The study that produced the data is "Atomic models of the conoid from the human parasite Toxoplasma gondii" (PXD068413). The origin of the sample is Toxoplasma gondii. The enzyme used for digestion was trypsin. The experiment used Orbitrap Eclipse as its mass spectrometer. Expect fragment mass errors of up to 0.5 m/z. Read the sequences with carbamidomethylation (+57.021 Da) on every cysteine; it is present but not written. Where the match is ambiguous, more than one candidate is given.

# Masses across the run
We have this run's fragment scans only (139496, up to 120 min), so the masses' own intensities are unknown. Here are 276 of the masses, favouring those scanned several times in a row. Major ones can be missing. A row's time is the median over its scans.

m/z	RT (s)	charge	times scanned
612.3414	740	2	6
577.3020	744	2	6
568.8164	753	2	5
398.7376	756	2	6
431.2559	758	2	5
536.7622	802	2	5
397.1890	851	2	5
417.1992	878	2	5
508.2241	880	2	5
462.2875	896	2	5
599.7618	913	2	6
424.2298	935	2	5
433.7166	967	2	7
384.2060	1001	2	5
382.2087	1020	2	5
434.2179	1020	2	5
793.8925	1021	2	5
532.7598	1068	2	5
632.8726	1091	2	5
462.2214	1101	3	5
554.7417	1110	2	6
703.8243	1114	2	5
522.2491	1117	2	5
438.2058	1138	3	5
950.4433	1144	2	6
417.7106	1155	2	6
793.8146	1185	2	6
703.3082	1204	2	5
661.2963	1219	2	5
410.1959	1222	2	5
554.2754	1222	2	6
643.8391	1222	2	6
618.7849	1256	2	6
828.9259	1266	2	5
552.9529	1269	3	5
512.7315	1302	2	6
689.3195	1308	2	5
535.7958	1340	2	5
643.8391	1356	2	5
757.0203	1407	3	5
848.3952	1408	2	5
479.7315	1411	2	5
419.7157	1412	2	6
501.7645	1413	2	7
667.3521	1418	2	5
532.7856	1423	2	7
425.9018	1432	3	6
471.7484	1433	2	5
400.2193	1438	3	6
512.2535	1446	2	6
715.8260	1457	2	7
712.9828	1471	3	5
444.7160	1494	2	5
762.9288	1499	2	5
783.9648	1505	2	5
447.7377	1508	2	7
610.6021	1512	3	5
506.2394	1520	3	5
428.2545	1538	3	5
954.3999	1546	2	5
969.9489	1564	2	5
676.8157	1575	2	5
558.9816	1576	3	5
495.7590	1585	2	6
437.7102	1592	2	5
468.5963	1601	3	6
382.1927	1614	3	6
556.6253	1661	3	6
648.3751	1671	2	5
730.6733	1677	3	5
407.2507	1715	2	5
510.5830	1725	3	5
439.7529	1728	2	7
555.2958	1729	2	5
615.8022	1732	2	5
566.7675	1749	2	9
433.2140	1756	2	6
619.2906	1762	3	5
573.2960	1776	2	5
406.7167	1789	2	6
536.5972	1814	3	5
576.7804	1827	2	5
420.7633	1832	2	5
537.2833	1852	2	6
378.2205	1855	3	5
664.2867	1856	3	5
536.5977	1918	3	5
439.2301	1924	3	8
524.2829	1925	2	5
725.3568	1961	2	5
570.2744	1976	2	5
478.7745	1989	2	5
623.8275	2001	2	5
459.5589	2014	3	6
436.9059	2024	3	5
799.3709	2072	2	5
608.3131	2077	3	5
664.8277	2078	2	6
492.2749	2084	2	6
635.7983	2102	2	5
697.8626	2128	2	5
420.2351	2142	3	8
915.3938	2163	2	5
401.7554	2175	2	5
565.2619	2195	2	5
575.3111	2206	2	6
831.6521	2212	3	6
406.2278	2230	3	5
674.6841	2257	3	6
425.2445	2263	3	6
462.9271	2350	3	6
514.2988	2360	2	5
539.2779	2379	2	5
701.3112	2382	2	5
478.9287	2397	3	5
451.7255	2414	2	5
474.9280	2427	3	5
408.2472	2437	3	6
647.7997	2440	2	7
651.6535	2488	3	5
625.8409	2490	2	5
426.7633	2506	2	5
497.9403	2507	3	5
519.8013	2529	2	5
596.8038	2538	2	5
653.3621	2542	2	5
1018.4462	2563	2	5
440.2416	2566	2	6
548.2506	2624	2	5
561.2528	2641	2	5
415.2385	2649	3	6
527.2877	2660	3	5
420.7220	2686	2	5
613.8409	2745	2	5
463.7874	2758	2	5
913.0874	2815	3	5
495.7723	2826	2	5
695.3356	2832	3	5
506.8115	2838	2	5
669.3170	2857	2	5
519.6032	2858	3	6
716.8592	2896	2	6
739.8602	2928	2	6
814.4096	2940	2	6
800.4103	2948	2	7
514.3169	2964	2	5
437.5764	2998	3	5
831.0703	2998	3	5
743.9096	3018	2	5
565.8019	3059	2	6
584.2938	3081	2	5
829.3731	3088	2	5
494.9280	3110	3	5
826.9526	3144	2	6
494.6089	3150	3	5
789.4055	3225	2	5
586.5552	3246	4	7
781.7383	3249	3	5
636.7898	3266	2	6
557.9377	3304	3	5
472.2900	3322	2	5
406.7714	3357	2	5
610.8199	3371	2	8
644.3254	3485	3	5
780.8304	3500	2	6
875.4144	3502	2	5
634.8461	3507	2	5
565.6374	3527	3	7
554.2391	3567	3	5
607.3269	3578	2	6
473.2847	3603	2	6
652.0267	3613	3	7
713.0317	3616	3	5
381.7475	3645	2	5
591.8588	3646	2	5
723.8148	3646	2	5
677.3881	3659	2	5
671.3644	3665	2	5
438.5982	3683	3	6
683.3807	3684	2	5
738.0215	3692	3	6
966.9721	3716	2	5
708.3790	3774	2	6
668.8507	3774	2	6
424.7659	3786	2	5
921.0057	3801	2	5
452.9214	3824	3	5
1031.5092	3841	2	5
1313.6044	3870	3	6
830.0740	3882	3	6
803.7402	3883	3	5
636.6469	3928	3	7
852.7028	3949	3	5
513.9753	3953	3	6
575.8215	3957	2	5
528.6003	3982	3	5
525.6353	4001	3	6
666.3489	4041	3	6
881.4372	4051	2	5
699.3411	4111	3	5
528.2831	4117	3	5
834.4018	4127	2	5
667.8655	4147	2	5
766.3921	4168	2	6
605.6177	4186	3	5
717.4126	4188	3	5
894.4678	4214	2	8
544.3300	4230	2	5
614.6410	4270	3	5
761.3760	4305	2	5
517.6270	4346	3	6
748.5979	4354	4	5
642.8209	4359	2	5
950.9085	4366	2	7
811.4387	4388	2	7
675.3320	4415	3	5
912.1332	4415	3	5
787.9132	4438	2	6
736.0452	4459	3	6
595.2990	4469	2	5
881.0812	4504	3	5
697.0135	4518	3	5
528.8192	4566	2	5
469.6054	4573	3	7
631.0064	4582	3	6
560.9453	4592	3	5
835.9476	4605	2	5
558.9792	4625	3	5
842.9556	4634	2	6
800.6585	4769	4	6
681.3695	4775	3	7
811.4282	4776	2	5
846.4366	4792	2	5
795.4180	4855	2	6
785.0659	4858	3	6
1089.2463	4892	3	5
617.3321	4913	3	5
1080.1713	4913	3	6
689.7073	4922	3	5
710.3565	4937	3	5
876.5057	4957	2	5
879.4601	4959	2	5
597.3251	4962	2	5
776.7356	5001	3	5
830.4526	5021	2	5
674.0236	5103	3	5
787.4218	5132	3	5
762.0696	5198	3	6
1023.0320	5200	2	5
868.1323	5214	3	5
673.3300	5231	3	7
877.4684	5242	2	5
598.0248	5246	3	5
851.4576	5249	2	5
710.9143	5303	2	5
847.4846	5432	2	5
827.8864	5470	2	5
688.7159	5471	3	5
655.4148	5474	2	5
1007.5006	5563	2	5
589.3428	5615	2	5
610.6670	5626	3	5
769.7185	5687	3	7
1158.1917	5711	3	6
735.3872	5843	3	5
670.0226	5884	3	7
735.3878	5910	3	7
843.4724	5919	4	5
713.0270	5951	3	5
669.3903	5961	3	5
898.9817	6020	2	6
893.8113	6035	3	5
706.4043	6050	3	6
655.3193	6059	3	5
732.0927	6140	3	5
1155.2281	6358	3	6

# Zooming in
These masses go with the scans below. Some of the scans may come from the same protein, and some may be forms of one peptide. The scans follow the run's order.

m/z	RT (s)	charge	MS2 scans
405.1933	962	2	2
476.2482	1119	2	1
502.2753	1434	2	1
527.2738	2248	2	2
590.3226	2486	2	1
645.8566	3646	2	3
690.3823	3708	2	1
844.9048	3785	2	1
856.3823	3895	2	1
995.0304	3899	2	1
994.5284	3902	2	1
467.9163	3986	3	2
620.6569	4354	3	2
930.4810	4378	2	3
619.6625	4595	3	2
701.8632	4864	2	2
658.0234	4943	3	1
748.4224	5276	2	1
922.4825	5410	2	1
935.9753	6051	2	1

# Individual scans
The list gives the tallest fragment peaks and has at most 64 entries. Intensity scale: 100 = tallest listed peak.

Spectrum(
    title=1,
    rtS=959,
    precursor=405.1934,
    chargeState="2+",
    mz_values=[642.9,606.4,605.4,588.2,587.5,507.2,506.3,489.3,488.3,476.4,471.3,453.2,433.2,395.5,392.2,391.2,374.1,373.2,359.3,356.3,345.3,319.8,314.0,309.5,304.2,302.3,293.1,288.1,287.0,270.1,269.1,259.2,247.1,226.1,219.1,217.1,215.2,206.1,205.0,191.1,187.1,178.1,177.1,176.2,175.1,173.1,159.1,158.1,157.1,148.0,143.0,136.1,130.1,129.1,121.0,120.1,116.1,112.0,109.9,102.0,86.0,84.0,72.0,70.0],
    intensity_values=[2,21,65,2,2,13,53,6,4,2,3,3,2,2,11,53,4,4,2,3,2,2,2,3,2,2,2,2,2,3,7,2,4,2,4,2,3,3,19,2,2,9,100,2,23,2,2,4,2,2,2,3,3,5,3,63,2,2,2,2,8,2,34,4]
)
Matches: {"GFVDSER": "almost certain"}
Labelled peaks:
177.1,a2
605.4,y5
120.1,imm F
506.3,y4
391.2,y3
72.0,imm V
175.1,y1
606.4,y5 isotope
205.0,b2
507.2,y4 isotope
392.2,y3 isotope
158.1,y1-NH3
373.2,y3-H2O
187.1,b2-H2O
157.1,y1-H2O
588.2,y5-NH3

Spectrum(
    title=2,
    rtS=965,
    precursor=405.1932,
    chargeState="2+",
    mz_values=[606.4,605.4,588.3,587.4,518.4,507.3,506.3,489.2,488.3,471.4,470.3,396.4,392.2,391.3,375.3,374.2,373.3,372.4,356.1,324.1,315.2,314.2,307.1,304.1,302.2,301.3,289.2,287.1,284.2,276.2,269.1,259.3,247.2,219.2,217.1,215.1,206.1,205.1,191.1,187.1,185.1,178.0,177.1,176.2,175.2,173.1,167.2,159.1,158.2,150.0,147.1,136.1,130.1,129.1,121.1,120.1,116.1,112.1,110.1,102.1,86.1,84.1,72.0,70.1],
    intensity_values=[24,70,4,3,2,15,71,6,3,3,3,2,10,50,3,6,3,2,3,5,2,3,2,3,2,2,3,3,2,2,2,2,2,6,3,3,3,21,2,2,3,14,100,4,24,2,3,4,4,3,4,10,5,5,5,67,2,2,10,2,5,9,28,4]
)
The same precursor as scan 1 and at about the same time. Shared peaks include that scan's b2, y1, y3, y4 and y5.
Matches: {"GFVDSER": "almost certain"}
Labelled peaks:
177.1,a2
506.3,y4
605.4,y5
120.1,imm F
391.3,y3
72.0,imm V
175.2,y1
606.4,y5 isotope
205.1,b2
507.3,y4 isotope
392.2,y3 isotope
374.2,y3-NH3
158.2,y1-NH3
588.3,y5-NH3
373.3,y3-H2O
587.4,y5-H2O
276.2,a3
187.1,b2-H2O

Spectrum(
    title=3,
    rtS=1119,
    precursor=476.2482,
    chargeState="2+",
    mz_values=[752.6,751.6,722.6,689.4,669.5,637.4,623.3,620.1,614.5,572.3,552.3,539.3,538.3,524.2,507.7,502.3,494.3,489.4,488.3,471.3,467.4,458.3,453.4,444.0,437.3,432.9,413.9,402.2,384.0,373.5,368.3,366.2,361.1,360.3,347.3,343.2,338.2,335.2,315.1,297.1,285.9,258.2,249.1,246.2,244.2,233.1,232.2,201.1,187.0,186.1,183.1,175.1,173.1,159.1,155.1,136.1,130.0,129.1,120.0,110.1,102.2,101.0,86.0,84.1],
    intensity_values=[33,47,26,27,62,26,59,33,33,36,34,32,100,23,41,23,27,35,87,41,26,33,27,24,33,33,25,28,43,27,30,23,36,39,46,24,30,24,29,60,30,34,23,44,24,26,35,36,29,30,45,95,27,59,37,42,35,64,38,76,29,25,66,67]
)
Matches: {"EANVTVYR": "almost certain"}
Labelled peaks:
538.3,y4
175.1,y1
297.1,b3-H2O
751.6,y6
183.1,b2-H2O
136.1,imm Y
201.1,b2
437.3,y3
614.5,b6
539.3,y4 isotope
338.2,y2
102.2,a1
315.1,b3
173.1,a2
467.4,parent-H2O 2+
637.4,y5

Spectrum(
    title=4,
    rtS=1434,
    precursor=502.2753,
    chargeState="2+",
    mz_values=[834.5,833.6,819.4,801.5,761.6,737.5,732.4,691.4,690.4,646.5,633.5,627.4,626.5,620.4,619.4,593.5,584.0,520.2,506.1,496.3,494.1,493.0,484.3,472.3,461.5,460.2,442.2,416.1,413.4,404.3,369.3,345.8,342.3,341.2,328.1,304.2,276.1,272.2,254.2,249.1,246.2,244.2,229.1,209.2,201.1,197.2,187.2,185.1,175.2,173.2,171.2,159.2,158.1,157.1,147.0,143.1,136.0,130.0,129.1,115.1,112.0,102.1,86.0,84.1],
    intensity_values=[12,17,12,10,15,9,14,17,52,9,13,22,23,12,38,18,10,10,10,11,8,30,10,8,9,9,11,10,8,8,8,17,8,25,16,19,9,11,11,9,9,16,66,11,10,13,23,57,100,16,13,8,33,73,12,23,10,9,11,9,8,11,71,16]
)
Matches: {"AVTIVTDER": "almost certain"}
Labelled peaks:
175.2,y1
157.1,y1-H2O
86.0,imm L/I
619.4,y5
493.0,parent-H2O 2+
143.1,a2
304.2,y2
833.6,y7
244.2,a3
732.4,y6
171.2,b2
620.4,y5 isotope
254.2,b3-H2O
272.2,b3
520.2,y4
484.3,b5

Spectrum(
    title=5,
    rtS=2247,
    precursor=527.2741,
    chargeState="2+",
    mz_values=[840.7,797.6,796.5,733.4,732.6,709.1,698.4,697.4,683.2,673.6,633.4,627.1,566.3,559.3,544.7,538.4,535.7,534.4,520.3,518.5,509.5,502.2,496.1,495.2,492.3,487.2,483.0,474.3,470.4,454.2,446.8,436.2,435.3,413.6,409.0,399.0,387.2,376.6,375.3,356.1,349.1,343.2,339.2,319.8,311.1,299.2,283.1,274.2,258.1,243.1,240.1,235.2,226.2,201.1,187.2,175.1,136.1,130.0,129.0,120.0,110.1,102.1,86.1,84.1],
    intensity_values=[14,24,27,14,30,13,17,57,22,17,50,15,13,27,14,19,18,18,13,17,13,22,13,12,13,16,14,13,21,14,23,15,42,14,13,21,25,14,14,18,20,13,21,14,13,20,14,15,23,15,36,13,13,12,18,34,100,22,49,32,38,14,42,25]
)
Matches: {"EQVYM(+15.99)LVR": "almost certain"}
Labelled peaks:
136.1,imm Y
697.4,y5
86.1,imm L/I
240.1,b2-H2O
175.1,y1
796.5,y6
387.2,y3
258.1,b2
502.2,b4-H2O
339.2,b3-H2O
534.4,y4
518.5,parent-H2O 2+
698.4,y5 isotope
274.2,y2
102.1,a1
520.3,b4

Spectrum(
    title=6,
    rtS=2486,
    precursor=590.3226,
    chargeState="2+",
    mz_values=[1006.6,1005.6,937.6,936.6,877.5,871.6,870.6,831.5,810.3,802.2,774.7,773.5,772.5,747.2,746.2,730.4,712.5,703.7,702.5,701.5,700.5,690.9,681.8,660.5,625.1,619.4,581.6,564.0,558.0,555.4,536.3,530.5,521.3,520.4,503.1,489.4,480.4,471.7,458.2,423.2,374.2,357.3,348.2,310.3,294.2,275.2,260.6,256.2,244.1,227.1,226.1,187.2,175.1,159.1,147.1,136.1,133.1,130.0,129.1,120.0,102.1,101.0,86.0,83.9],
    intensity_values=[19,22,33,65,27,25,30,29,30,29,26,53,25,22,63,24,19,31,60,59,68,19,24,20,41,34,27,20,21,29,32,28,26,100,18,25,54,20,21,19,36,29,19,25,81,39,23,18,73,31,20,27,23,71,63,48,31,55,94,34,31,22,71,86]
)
Matches: {"RSLVEDLGYK": "more likely than not"}
Labelled peaks:
129.1,a1 or y1-H2O
244.1,b2
700.5,b6
936.6,y8
147.1,y1
480.4,y4
136.1,imm Y
937.6,y8 isotope
870.6,b8
357.3,b3
581.6,parent-H2O 2+
310.3,y2
1005.6,y9-H2O or a9

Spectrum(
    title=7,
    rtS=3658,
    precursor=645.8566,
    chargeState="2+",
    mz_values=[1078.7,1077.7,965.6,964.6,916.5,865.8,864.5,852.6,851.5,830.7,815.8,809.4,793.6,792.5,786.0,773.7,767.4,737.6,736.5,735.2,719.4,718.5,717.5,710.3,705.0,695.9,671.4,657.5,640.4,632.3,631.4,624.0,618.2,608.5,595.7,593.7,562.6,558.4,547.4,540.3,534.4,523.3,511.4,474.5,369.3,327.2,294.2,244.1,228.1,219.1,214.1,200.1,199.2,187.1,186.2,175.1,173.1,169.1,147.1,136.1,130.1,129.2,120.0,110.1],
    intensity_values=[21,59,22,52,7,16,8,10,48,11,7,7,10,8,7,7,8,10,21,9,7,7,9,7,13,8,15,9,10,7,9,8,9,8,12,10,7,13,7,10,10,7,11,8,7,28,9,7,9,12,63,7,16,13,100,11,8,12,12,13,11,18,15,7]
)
Matches: {"NVIIDQTNVFK": "almost certain"}
Labelled peaks:
186.2,a2
214.1,b2
1077.7,y9
964.6,y8
851.5,y7
327.2,b3
965.6,y8 isotope
736.5,y6
1078.7,y9 isotope
129.2,y1-H2O
120.0,imm F
147.1,y1
852.6,y7 isotope
737.6,y6 isotope
294.2,y2
608.5,y5
767.4,b7-NH3
719.4,y6-NH3

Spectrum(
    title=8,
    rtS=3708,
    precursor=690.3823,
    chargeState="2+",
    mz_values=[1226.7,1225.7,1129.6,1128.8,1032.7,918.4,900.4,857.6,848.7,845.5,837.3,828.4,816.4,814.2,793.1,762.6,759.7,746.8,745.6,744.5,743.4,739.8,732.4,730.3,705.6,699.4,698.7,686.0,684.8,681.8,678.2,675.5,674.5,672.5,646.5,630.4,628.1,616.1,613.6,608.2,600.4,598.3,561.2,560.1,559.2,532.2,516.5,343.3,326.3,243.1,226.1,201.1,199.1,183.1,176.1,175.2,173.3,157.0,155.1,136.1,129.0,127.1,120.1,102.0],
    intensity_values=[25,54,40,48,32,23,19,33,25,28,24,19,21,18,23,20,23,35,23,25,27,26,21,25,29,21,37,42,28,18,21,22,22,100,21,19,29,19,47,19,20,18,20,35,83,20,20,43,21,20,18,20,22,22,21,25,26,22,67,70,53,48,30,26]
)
Matches: {"GPPPPIVYDLPSK": "highly likely"}
Labelled peaks:
559.2,y5 or b6
136.1,imm Y
155.1,b2
1225.7,y11
129.0,y1-H2O
127.1,a2
1128.8,y10
613.6,y11 2+
1129.6,y10 isotope
1226.7,y11 isotope
918.4,b9-H2O
516.5,y9 2+

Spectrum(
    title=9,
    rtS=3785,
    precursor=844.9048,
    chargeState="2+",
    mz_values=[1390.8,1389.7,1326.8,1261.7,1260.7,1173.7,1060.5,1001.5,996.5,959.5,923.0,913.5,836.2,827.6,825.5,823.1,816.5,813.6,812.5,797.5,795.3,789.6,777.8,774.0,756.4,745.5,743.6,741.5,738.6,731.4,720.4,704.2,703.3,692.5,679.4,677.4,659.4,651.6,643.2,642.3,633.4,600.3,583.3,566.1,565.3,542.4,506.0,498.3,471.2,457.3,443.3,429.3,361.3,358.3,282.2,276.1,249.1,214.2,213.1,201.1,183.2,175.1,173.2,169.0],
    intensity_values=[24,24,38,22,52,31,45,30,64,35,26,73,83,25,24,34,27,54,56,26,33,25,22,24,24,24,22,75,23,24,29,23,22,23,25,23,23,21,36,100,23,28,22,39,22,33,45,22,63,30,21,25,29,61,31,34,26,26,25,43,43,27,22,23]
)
Matches: {"VTVESLM(+15.99)TAVGSCYR": "almost certain"}
Labelled peaks:
642.3,y5
836.2,parent-H2O 2+
741.5,y6
913.5,y8
812.5,y7
1260.7,y11
1060.5,y9
201.1,b2
183.2,b2-H2O
643.2,y5 isotope
282.2,b3-H2O
1173.7,y10
457.3,y8 2+
175.1,y1
429.3,b4
1389.7,y12
1390.8,y12 isotope
173.2,a2
1261.7,y11 isotope
498.3,y3 or b5-H2O

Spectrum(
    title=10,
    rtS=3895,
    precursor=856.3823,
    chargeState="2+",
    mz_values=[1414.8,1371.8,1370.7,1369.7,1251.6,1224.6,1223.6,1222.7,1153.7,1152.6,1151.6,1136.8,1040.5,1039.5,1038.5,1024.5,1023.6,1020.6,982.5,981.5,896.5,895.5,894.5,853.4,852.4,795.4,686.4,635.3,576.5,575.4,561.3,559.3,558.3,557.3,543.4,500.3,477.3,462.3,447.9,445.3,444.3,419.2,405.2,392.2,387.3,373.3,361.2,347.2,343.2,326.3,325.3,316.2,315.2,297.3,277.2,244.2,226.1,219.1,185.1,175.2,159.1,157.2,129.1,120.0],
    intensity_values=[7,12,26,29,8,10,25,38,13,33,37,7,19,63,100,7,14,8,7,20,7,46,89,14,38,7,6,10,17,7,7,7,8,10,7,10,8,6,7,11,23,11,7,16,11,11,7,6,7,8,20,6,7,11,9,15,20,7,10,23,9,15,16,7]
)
Matches: {"GVSVFALGEGCTDEDR": "almost certain"}
Labelled peaks:
1038.5,y9
1039.5,y9 isotope
852.4,y7
1222.7,y11
1151.6,y10
1152.6,y10 isotope
1369.7,y12
1370.7,y12 isotope
1223.6,y11 isotope
175.2,y1
981.5,y8
226.1,b3-H2O
325.3,b4-H2O
576.5,y10 2+
129.1,a2
157.2,b2
244.2,b3
853.4,y7 isotope
419.2,y3
635.3,y5
1020.6,y9-H2O
982.5,y8 isotope
343.2,b4
561.3,b6
795.4,y6
315.2,a4
543.4,b6-H2O
462.3,a5

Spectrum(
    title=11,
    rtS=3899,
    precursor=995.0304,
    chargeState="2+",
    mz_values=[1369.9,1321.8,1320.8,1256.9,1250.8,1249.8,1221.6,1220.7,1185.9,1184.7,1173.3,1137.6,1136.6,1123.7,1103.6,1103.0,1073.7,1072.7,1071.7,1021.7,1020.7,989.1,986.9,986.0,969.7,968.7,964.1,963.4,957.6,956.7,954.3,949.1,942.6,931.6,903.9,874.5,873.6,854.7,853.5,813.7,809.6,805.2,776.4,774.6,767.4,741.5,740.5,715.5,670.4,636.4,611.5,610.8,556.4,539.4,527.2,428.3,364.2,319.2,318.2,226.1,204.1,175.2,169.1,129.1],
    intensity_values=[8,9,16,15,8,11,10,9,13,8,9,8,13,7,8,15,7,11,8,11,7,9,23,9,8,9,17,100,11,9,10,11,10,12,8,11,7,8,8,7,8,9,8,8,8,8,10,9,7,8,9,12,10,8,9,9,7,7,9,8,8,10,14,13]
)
Matches: {"KLAQDLALDM(+15.99)VEGSAALAR selected as M+1": "highly likely"}
Labelled peaks:
175.2,y1
556.4,b5
740.5,b7
968.7,b9
774.6,y8 or y15 2+
853.5,b8
539.4,b5-NH3
1020.7,y10
873.6,y9

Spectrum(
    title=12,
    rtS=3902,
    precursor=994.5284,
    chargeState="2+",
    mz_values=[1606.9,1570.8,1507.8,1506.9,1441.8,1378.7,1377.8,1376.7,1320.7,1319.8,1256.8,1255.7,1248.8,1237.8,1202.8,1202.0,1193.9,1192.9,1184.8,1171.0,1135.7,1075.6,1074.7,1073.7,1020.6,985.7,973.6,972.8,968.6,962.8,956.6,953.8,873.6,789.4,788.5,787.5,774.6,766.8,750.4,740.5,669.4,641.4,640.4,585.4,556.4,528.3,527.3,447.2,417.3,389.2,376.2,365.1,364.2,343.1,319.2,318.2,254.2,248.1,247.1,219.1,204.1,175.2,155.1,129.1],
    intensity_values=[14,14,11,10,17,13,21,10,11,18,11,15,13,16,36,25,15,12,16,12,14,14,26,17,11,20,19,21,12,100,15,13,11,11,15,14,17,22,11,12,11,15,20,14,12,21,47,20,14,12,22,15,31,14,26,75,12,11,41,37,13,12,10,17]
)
Matches: {"KLAQDLALDM(+15.99)VEGSAALAR": "highly likely"}
Labelled peaks:
985.7,parent-H2O 2+
1319.8,y13
774.6,y8 or y15 2+
1135.7,y11
1248.8,y12
740.5,b7
968.6,b9
175.2,y1
556.4,b5
873.6,y9
669.4,b6
1320.7,y13 isotope
1020.6,y10

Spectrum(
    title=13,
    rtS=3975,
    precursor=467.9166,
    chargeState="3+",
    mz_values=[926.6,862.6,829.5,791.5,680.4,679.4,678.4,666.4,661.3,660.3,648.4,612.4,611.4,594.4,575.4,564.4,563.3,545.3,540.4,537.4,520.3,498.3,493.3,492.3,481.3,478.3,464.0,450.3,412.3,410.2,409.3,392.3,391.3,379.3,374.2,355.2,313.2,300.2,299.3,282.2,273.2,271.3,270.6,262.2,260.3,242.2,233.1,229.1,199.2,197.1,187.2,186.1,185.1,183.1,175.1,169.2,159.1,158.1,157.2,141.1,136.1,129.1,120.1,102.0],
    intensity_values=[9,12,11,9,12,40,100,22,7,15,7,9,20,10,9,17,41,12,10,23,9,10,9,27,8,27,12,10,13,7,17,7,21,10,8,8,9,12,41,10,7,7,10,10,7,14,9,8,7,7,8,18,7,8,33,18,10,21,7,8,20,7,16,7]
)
Matches: {"NAIIQAIDATTDR": "almost certain"}
Labelled peaks:
678.4,y6
563.3,y5
299.3,b3
679.4,y6 isotope
175.1,y1
492.3,y4
391.3,y3
158.1,a2 or y1-NH3
611.4,b6
186.1,b2
169.2,b2-NH3
564.4,y5 isotope
660.3,y6-H2O
412.3,b4
545.3,y5-H2O
862.6,y8
540.4,b5
282.2,b3-NH3 or y5 2+
791.5,y7
612.4,b6 isotope
493.3,y4 isotope
374.2,y3-NH3
157.2,y1-H2O
273.2,y2-NH3
271.3,a3
392.3,y3 isotope

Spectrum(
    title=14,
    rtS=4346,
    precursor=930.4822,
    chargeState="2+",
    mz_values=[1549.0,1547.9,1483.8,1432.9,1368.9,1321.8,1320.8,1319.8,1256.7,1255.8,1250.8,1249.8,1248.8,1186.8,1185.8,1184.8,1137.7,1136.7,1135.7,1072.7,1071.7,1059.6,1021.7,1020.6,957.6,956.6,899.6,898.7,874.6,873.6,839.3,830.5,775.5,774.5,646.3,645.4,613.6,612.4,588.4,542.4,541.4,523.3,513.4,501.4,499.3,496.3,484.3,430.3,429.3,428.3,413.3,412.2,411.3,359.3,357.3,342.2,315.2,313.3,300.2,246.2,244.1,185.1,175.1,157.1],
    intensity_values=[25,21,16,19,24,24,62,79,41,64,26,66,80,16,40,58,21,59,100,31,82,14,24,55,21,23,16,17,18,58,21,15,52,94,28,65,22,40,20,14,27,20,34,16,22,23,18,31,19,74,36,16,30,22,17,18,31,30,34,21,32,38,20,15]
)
Relative to scan 12, the neutral mass is about 128.09 Da lighter. Shared peaks include that scan's y1, y9, y10, y11, y12 and y13. Moved by the same mass: scan 12's b5 to 428.3 (b4 here), b6 to 541.4 (b5 here), b7 to 612.4 (b6 here).
Matches: {"LAQDLALDM(+15.99)VEGSAALAR": "almost certain"}
Labelled peaks:
1135.7,y11
774.5,y8
1248.8,y12
1319.8,y13
428.3,b4
1249.8,y12 isotope
645.4,y7
1320.8,y13 isotope
1136.7,y11 isotope
873.6,y9
1020.6,y10
775.5,y8 isotope
612.4,b6
185.1,b2
413.3,y4-NH3
513.4,a5
430.3,y4
411.3,b4-NH3
313.3,b3
646.3,y7 isotope
541.4,b5
1021.7,y10 isotope
359.3,y3
246.2,y2
1547.9,y15
175.1,y1
523.3,b5-H2O
588.4,y6
1432.9,y14
429.3,b4 isotope
342.2,y3-NH3
874.6,y9 isotope
1483.8,b15-H2O
501.4,y5
157.1,y1-H2O or a2

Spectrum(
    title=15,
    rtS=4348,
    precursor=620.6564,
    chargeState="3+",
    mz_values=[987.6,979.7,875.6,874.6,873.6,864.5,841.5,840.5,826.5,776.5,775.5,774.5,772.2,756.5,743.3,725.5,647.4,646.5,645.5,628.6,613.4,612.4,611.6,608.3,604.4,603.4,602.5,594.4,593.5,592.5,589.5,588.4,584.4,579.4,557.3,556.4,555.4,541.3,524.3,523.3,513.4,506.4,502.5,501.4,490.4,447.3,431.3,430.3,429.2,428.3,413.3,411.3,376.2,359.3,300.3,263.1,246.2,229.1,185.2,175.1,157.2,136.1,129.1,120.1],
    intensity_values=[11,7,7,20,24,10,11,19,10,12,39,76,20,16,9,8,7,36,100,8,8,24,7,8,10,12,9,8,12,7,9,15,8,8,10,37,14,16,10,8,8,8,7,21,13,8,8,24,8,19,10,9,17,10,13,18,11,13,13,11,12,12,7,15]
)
Same neutral mass as scan 14, at another charge and at about the same time. Shared peaks include that scan's y2, y3, y4, y5, y6, y7, y8 and y9.
Matches: {"LAQDLALDM(+15.99)VEGSAALAR": "almost certain"}
Labelled peaks:
645.5,y7
774.5,y8
775.5,y8 isotope
646.5,y7 isotope
873.6,y9
430.3,y4
612.4,b6
501.4,y5
428.3,b4
840.5,b8
541.3,b5
756.5,y8-H2O
588.4,y6
185.2,b2
157.2,a2 or y1-H2O
987.6,b9
175.1,y1
841.5,b8 isotope
246.2,y2
359.3,y3
524.3,b5-NH3
413.3,y4-NH3
411.3,b4-NH3
613.4,b6 isotope
725.5,b7
513.4,a5
608.3,b11 2+
523.3,b5-H2O
431.3,y4 isotope
584.4,a6
502.5,y5 isotope

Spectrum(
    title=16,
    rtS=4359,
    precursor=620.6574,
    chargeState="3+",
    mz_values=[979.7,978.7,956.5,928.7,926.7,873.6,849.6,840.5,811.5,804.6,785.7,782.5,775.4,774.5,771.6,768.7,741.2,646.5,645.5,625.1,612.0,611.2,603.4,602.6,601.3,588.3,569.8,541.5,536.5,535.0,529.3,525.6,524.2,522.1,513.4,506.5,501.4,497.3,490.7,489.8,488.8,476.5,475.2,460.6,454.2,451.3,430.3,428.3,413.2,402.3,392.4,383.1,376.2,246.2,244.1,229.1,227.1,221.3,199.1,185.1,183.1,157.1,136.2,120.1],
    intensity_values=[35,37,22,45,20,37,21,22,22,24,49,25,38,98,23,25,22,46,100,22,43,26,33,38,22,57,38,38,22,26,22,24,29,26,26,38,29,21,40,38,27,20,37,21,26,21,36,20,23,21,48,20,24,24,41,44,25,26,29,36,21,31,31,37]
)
The same neutral mass as scan 14, at another charge and at about the same time. The peaks in common include that scan's b5, y2, y4, y5, y6, y7, y8 and y9.
Matches: {"LAQDLALDM(+15.99)VEGSAALAR": "almost certain"}
Labelled peaks:
645.5,y7
774.5,y8
588.3,y6
646.5,y7 isotope
775.4,y8 isotope
541.5,b5
873.6,y9
185.1,b2
430.3,y4
157.1,a2 or y1-H2O
501.4,y5
535.0,b10-H2O 2+
246.2,y2
413.2,y4-NH3
625.1,y12 2+
840.5,b8
428.3,b4

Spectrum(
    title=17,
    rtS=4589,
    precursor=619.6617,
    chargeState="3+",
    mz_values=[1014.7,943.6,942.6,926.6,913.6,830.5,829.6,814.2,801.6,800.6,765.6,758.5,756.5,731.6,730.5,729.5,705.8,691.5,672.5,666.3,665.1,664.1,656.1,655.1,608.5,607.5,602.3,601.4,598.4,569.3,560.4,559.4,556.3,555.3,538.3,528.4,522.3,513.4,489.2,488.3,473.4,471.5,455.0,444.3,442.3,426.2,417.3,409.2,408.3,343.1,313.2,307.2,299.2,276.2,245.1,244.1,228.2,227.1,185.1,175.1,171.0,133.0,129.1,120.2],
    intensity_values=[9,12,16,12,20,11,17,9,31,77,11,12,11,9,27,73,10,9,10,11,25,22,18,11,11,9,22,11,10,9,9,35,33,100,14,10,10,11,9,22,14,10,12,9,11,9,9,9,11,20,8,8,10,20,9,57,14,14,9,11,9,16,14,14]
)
Matches: {"DQVTSPGGTTIAGIAALER": "almost certain"}
Labelled peaks:
800.6,y8
729.5,y7
244.1,b2
559.4,y5
801.6,y8 isotope
730.5,y7 isotope
664.1,y14 2+
488.3,y4
913.6,y9
343.1,b3
227.1,b2-NH3
175.1,y1
672.5,y6
417.3,y3
1014.7,y10
489.2,y4 isotope
560.4,y5 isotope
426.2,b4-H2O
444.3,b4

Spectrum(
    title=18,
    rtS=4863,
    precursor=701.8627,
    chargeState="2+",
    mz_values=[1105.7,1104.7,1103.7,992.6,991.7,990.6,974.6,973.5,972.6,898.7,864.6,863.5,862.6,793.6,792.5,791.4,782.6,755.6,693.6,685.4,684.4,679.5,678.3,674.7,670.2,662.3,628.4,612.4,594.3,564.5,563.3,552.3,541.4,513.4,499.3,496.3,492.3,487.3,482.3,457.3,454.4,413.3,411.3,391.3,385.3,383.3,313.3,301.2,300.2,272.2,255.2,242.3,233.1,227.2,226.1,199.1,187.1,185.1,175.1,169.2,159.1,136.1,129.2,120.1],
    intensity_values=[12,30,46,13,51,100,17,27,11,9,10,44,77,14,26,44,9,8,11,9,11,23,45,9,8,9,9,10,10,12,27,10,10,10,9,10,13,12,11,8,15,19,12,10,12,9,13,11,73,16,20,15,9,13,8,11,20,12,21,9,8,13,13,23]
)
Relative to scan 13, this peptide measures about 0.98 Da heavier. The peaks in common include scan 13's y1, y3, y4, y5, y6, y7 and y8.
Matches: {"N(+0.98)AIIQAIDATTDR": "almost certain"}
Labelled peaks:
990.6,y9
862.6,y8
300.2,b3
991.7,y9 isotope
1103.7,y10
678.3,y6
791.4,y7
863.5,y8 isotope
1104.7,y10 isotope
973.5,y9-NH3
563.3,y5
792.5,y7 isotope
175.1,y1
187.1,b2
413.3,b4
974.6,y9-NH3 isotope
272.2,a3 or y2-H2O
492.3,y4
385.3,a4
564.5,y5 isotope
972.6,y9-H2O
594.3,b6-H2O
391.3,y3
552.3,y10 2+
513.4,a5
612.4,b6
541.4,b5
169.2,b2-H2O
159.1,a2

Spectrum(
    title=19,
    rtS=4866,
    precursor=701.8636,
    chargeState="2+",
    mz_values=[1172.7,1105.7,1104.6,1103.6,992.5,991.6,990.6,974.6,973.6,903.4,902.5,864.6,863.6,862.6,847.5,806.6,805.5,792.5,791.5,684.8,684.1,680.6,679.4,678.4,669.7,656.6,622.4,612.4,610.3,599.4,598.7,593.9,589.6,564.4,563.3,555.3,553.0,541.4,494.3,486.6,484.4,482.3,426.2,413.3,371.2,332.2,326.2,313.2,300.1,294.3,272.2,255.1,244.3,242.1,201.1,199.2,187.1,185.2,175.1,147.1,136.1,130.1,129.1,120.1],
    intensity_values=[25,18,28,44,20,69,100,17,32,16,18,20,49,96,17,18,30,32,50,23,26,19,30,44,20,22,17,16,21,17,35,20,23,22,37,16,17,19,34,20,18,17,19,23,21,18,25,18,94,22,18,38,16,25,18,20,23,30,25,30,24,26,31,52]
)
The same precursor as scan 18 and at about the same time. The peaks in common include that scan's b6, y1, y5, y6, y7, y8, y9 and y10.
Matches: {"N(+0.98)AIIQAIDATTDR": "almost certain"}
Labelled peaks:
990.6,y9
862.6,y8
300.1,b3
991.6,y9 isotope
791.5,y7
863.6,y8 isotope
1103.6,y10
678.4,y6
563.3,y5
792.5,y7 isotope
1104.6,y10 isotope
175.1,y1
413.3,b4
187.1,b2
541.4,b5
272.2,a3 or y2-H2O
612.4,b6

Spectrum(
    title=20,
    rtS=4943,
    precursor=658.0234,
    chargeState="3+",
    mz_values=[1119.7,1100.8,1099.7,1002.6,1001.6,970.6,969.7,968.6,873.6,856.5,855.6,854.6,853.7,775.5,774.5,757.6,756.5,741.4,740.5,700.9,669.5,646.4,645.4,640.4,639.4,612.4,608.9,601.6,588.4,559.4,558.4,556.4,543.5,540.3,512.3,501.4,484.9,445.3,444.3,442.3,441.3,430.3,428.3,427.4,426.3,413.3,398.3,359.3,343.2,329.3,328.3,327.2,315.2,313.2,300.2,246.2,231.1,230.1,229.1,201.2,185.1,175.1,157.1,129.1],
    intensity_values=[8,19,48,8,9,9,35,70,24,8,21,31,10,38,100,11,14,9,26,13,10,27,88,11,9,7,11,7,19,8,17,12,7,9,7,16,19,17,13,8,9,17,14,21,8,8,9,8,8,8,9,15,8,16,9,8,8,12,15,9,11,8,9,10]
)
Relative to scan 12, this peptide measures about 15.99 Da lighter. Shared peaks include that scan's b5, b6, b7, b9, y1 and y9. Moved by the same mass: that scan's y11 to 1119.7.
Matches: {"KLAQDLALDMVEGSAALAR": "almost certain"}
Labelled peaks:
774.5,y8
645.4,y7
968.6,b9
1099.7,b10
775.5,y8 isotope
969.7,b9 isotope
646.4,y7 isotope
740.5,b7
873.6,y9
427.4,b8 2+
1100.8,b10 isotope
588.4,y6
484.9,b9 2+
430.3,y4
501.4,y5
313.2,b3
756.5,y8-H2O
556.4,b5
669.5,b6
853.7,b8
741.4,b7 isotope
157.1,y1-H2O or b3 2+
441.3,b4
359.3,y3
1119.7,y11
246.2,y2
175.1,y1

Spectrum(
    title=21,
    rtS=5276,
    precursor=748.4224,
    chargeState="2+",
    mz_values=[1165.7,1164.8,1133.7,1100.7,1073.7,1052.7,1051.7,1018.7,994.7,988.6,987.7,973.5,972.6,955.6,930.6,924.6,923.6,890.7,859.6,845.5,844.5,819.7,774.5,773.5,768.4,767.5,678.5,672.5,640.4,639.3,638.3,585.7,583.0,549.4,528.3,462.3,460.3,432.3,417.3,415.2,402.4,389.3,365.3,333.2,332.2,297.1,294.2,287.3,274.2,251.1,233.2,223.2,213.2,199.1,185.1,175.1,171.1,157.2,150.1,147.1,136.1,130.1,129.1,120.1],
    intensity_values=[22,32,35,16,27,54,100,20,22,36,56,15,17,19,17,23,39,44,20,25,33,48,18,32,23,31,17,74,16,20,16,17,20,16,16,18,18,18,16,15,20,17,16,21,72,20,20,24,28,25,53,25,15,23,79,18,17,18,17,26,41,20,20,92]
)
Matches: {"IAFIGAGVM(+15.99)AFALAK": "almost certain"}
Labelled peaks:
1051.7,y11
120.1,imm F
185.1,b2
332.2,b3
1052.7,y11 isotope
923.6,y9
1164.8,y12
767.5,y7
147.1,y1
924.6,y9 isotope
994.7,y10
130.1,y1-NH3
129.1,y1-H2O
402.4,y4
583.0,y12 2+
157.2,a2
462.3,y9 2+
417.3,a4
549.4,y5

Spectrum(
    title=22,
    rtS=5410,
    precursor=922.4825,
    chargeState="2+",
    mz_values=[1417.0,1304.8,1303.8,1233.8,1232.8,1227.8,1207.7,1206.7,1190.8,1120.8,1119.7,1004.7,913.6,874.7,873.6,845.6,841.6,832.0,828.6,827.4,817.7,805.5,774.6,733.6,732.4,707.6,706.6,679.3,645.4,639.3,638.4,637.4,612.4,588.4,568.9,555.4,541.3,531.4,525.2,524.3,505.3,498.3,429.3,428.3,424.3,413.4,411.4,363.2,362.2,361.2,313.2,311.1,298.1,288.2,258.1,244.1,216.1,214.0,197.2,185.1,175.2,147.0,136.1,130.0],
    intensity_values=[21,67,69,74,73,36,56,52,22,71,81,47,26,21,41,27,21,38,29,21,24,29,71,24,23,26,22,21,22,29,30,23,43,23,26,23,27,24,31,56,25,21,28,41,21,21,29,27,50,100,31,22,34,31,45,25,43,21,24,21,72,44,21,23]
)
Relative to scan 15, the neutral mass is about 16.00 Da lighter. The peaks in common include that scan's b4, b5, b6, y1, y6, y7, y8 and y9.
Matches: {"LAQDLALDMVEGSAALAR": "almost certain"}
Labelled peaks:
1119.7,y11
1232.8,y12
175.2,y1
1120.8,y11 isotope
774.6,y8
1303.8,y13
1304.8,y13 isotope
1004.7,y10
612.4,b6
873.6,y9
428.3,b4
313.2,b3
411.4,b4-NH3
541.3,b5
707.6,b7-H2O
913.6,parent-H2O 2+
588.4,y6
645.4,y7
185.1,b2
1417.0,y14
874.7,y9 isotope
413.4,y4-NH3

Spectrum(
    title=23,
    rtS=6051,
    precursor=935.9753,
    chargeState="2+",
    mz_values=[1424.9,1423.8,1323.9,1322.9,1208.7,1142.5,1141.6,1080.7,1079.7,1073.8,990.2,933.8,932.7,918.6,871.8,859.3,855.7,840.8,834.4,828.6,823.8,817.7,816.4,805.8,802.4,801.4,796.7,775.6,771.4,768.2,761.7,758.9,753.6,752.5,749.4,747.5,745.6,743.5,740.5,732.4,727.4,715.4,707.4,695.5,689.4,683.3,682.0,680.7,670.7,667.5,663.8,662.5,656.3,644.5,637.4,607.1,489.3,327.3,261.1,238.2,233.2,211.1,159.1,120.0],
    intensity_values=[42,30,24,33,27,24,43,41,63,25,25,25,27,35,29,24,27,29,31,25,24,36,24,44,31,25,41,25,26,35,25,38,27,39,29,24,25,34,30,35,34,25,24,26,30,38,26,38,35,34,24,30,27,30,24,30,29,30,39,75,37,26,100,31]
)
Matches: none found

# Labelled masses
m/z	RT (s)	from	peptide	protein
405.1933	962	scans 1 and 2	GFVDSER	Pyrroline-5-carboxylate reductase (S8ETF2)
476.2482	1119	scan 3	EANVTVYR	NADPH-glutathione reductase (S8G8P1)
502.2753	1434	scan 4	AVTIVTDER	SPRY domain-containing protein (S8GHT0)
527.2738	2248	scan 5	EQVYM(+15.99)LVR	Pyrroline-5-carboxylate reductase (S8ETF2)
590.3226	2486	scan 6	RSLVEDLGYK (uncertain)	Pyrroline-5-carboxylate reductase (S8ETF2), if the peptide is right
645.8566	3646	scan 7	NVIIDQTNVFK	SPRY domain-containing protein (S8GHT0)
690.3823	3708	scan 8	GPPPPIVYDLPSK	SPRY domain-containing protein (S8GHT0)
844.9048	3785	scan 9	VTVESLM(+15.99)TAVGSCYR	Pyrroline-5-carboxylate reductase (S8ETF2)
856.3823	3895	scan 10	GVSVFALGEGCTDEDR	Pyrroline-5-carboxylate reductase (S8ETF2)
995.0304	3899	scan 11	KLAQDLALDM(+15.99)VEGSAALAR selected as M+1	Pyrroline-5-carboxylate reductase (S8ETF2)
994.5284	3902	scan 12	KLAQDLALDM(+15.99)VEGSAALAR	Pyrroline-5-carboxylate reductase (S8ETF2)
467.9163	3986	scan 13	NAIIQAIDATTDR	Pyrroline-5-carboxylate reductase (S8ETF2)
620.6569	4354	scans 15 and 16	LAQDLALDM(+15.99)VEGSAALAR	Pyrroline-5-carboxylate reductase (S8ETF2)
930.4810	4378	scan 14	LAQDLALDM(+15.99)VEGSAALAR	Pyrroline-5-carboxylate reductase (S8ETF2)
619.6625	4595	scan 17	DQVTSPGGTTIAGIAALER	Pyrroline-5-carboxylate reductase (S8ETF2)
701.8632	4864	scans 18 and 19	N(+0.98)AIIQAIDATTDR	Pyrroline-5-carboxylate reductase (S8ETF2)
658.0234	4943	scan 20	KLAQDLALDMVEGSAALAR	Pyrroline-5-carboxylate reductase (S8ETF2)
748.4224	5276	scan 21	IAFIGAGVM(+15.99)AFALAK	Pyrroline-5-carboxylate reductase (S8ETF2)
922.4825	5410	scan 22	LAQDLALDMVEGSAALAR	Pyrroline-5-carboxylate reductase (S8ETF2)
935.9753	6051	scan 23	unknown	-

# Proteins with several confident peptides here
- Scans 1, 2, 5, 9, 10, 11, 12, 13, 14, 15, 16, 17, 18, 19, 20, 21 and 22: 9 peptides of Pyrroline-5-carboxylate reductase (TGME49_236070, S8ETF2). These scans cover residues 70-91, 95-102, 196-226, 265-283, 296-314 and 319-331 of its 337 residues. Scan 6 may belong here too.
- Scans 4, 7 and 8: 3 peptides of SPRY domain-containing protein (TGME49_290270, S8GHT0). These scans cover residues 17-29, 351-361 and 379-387 of its 642 residues.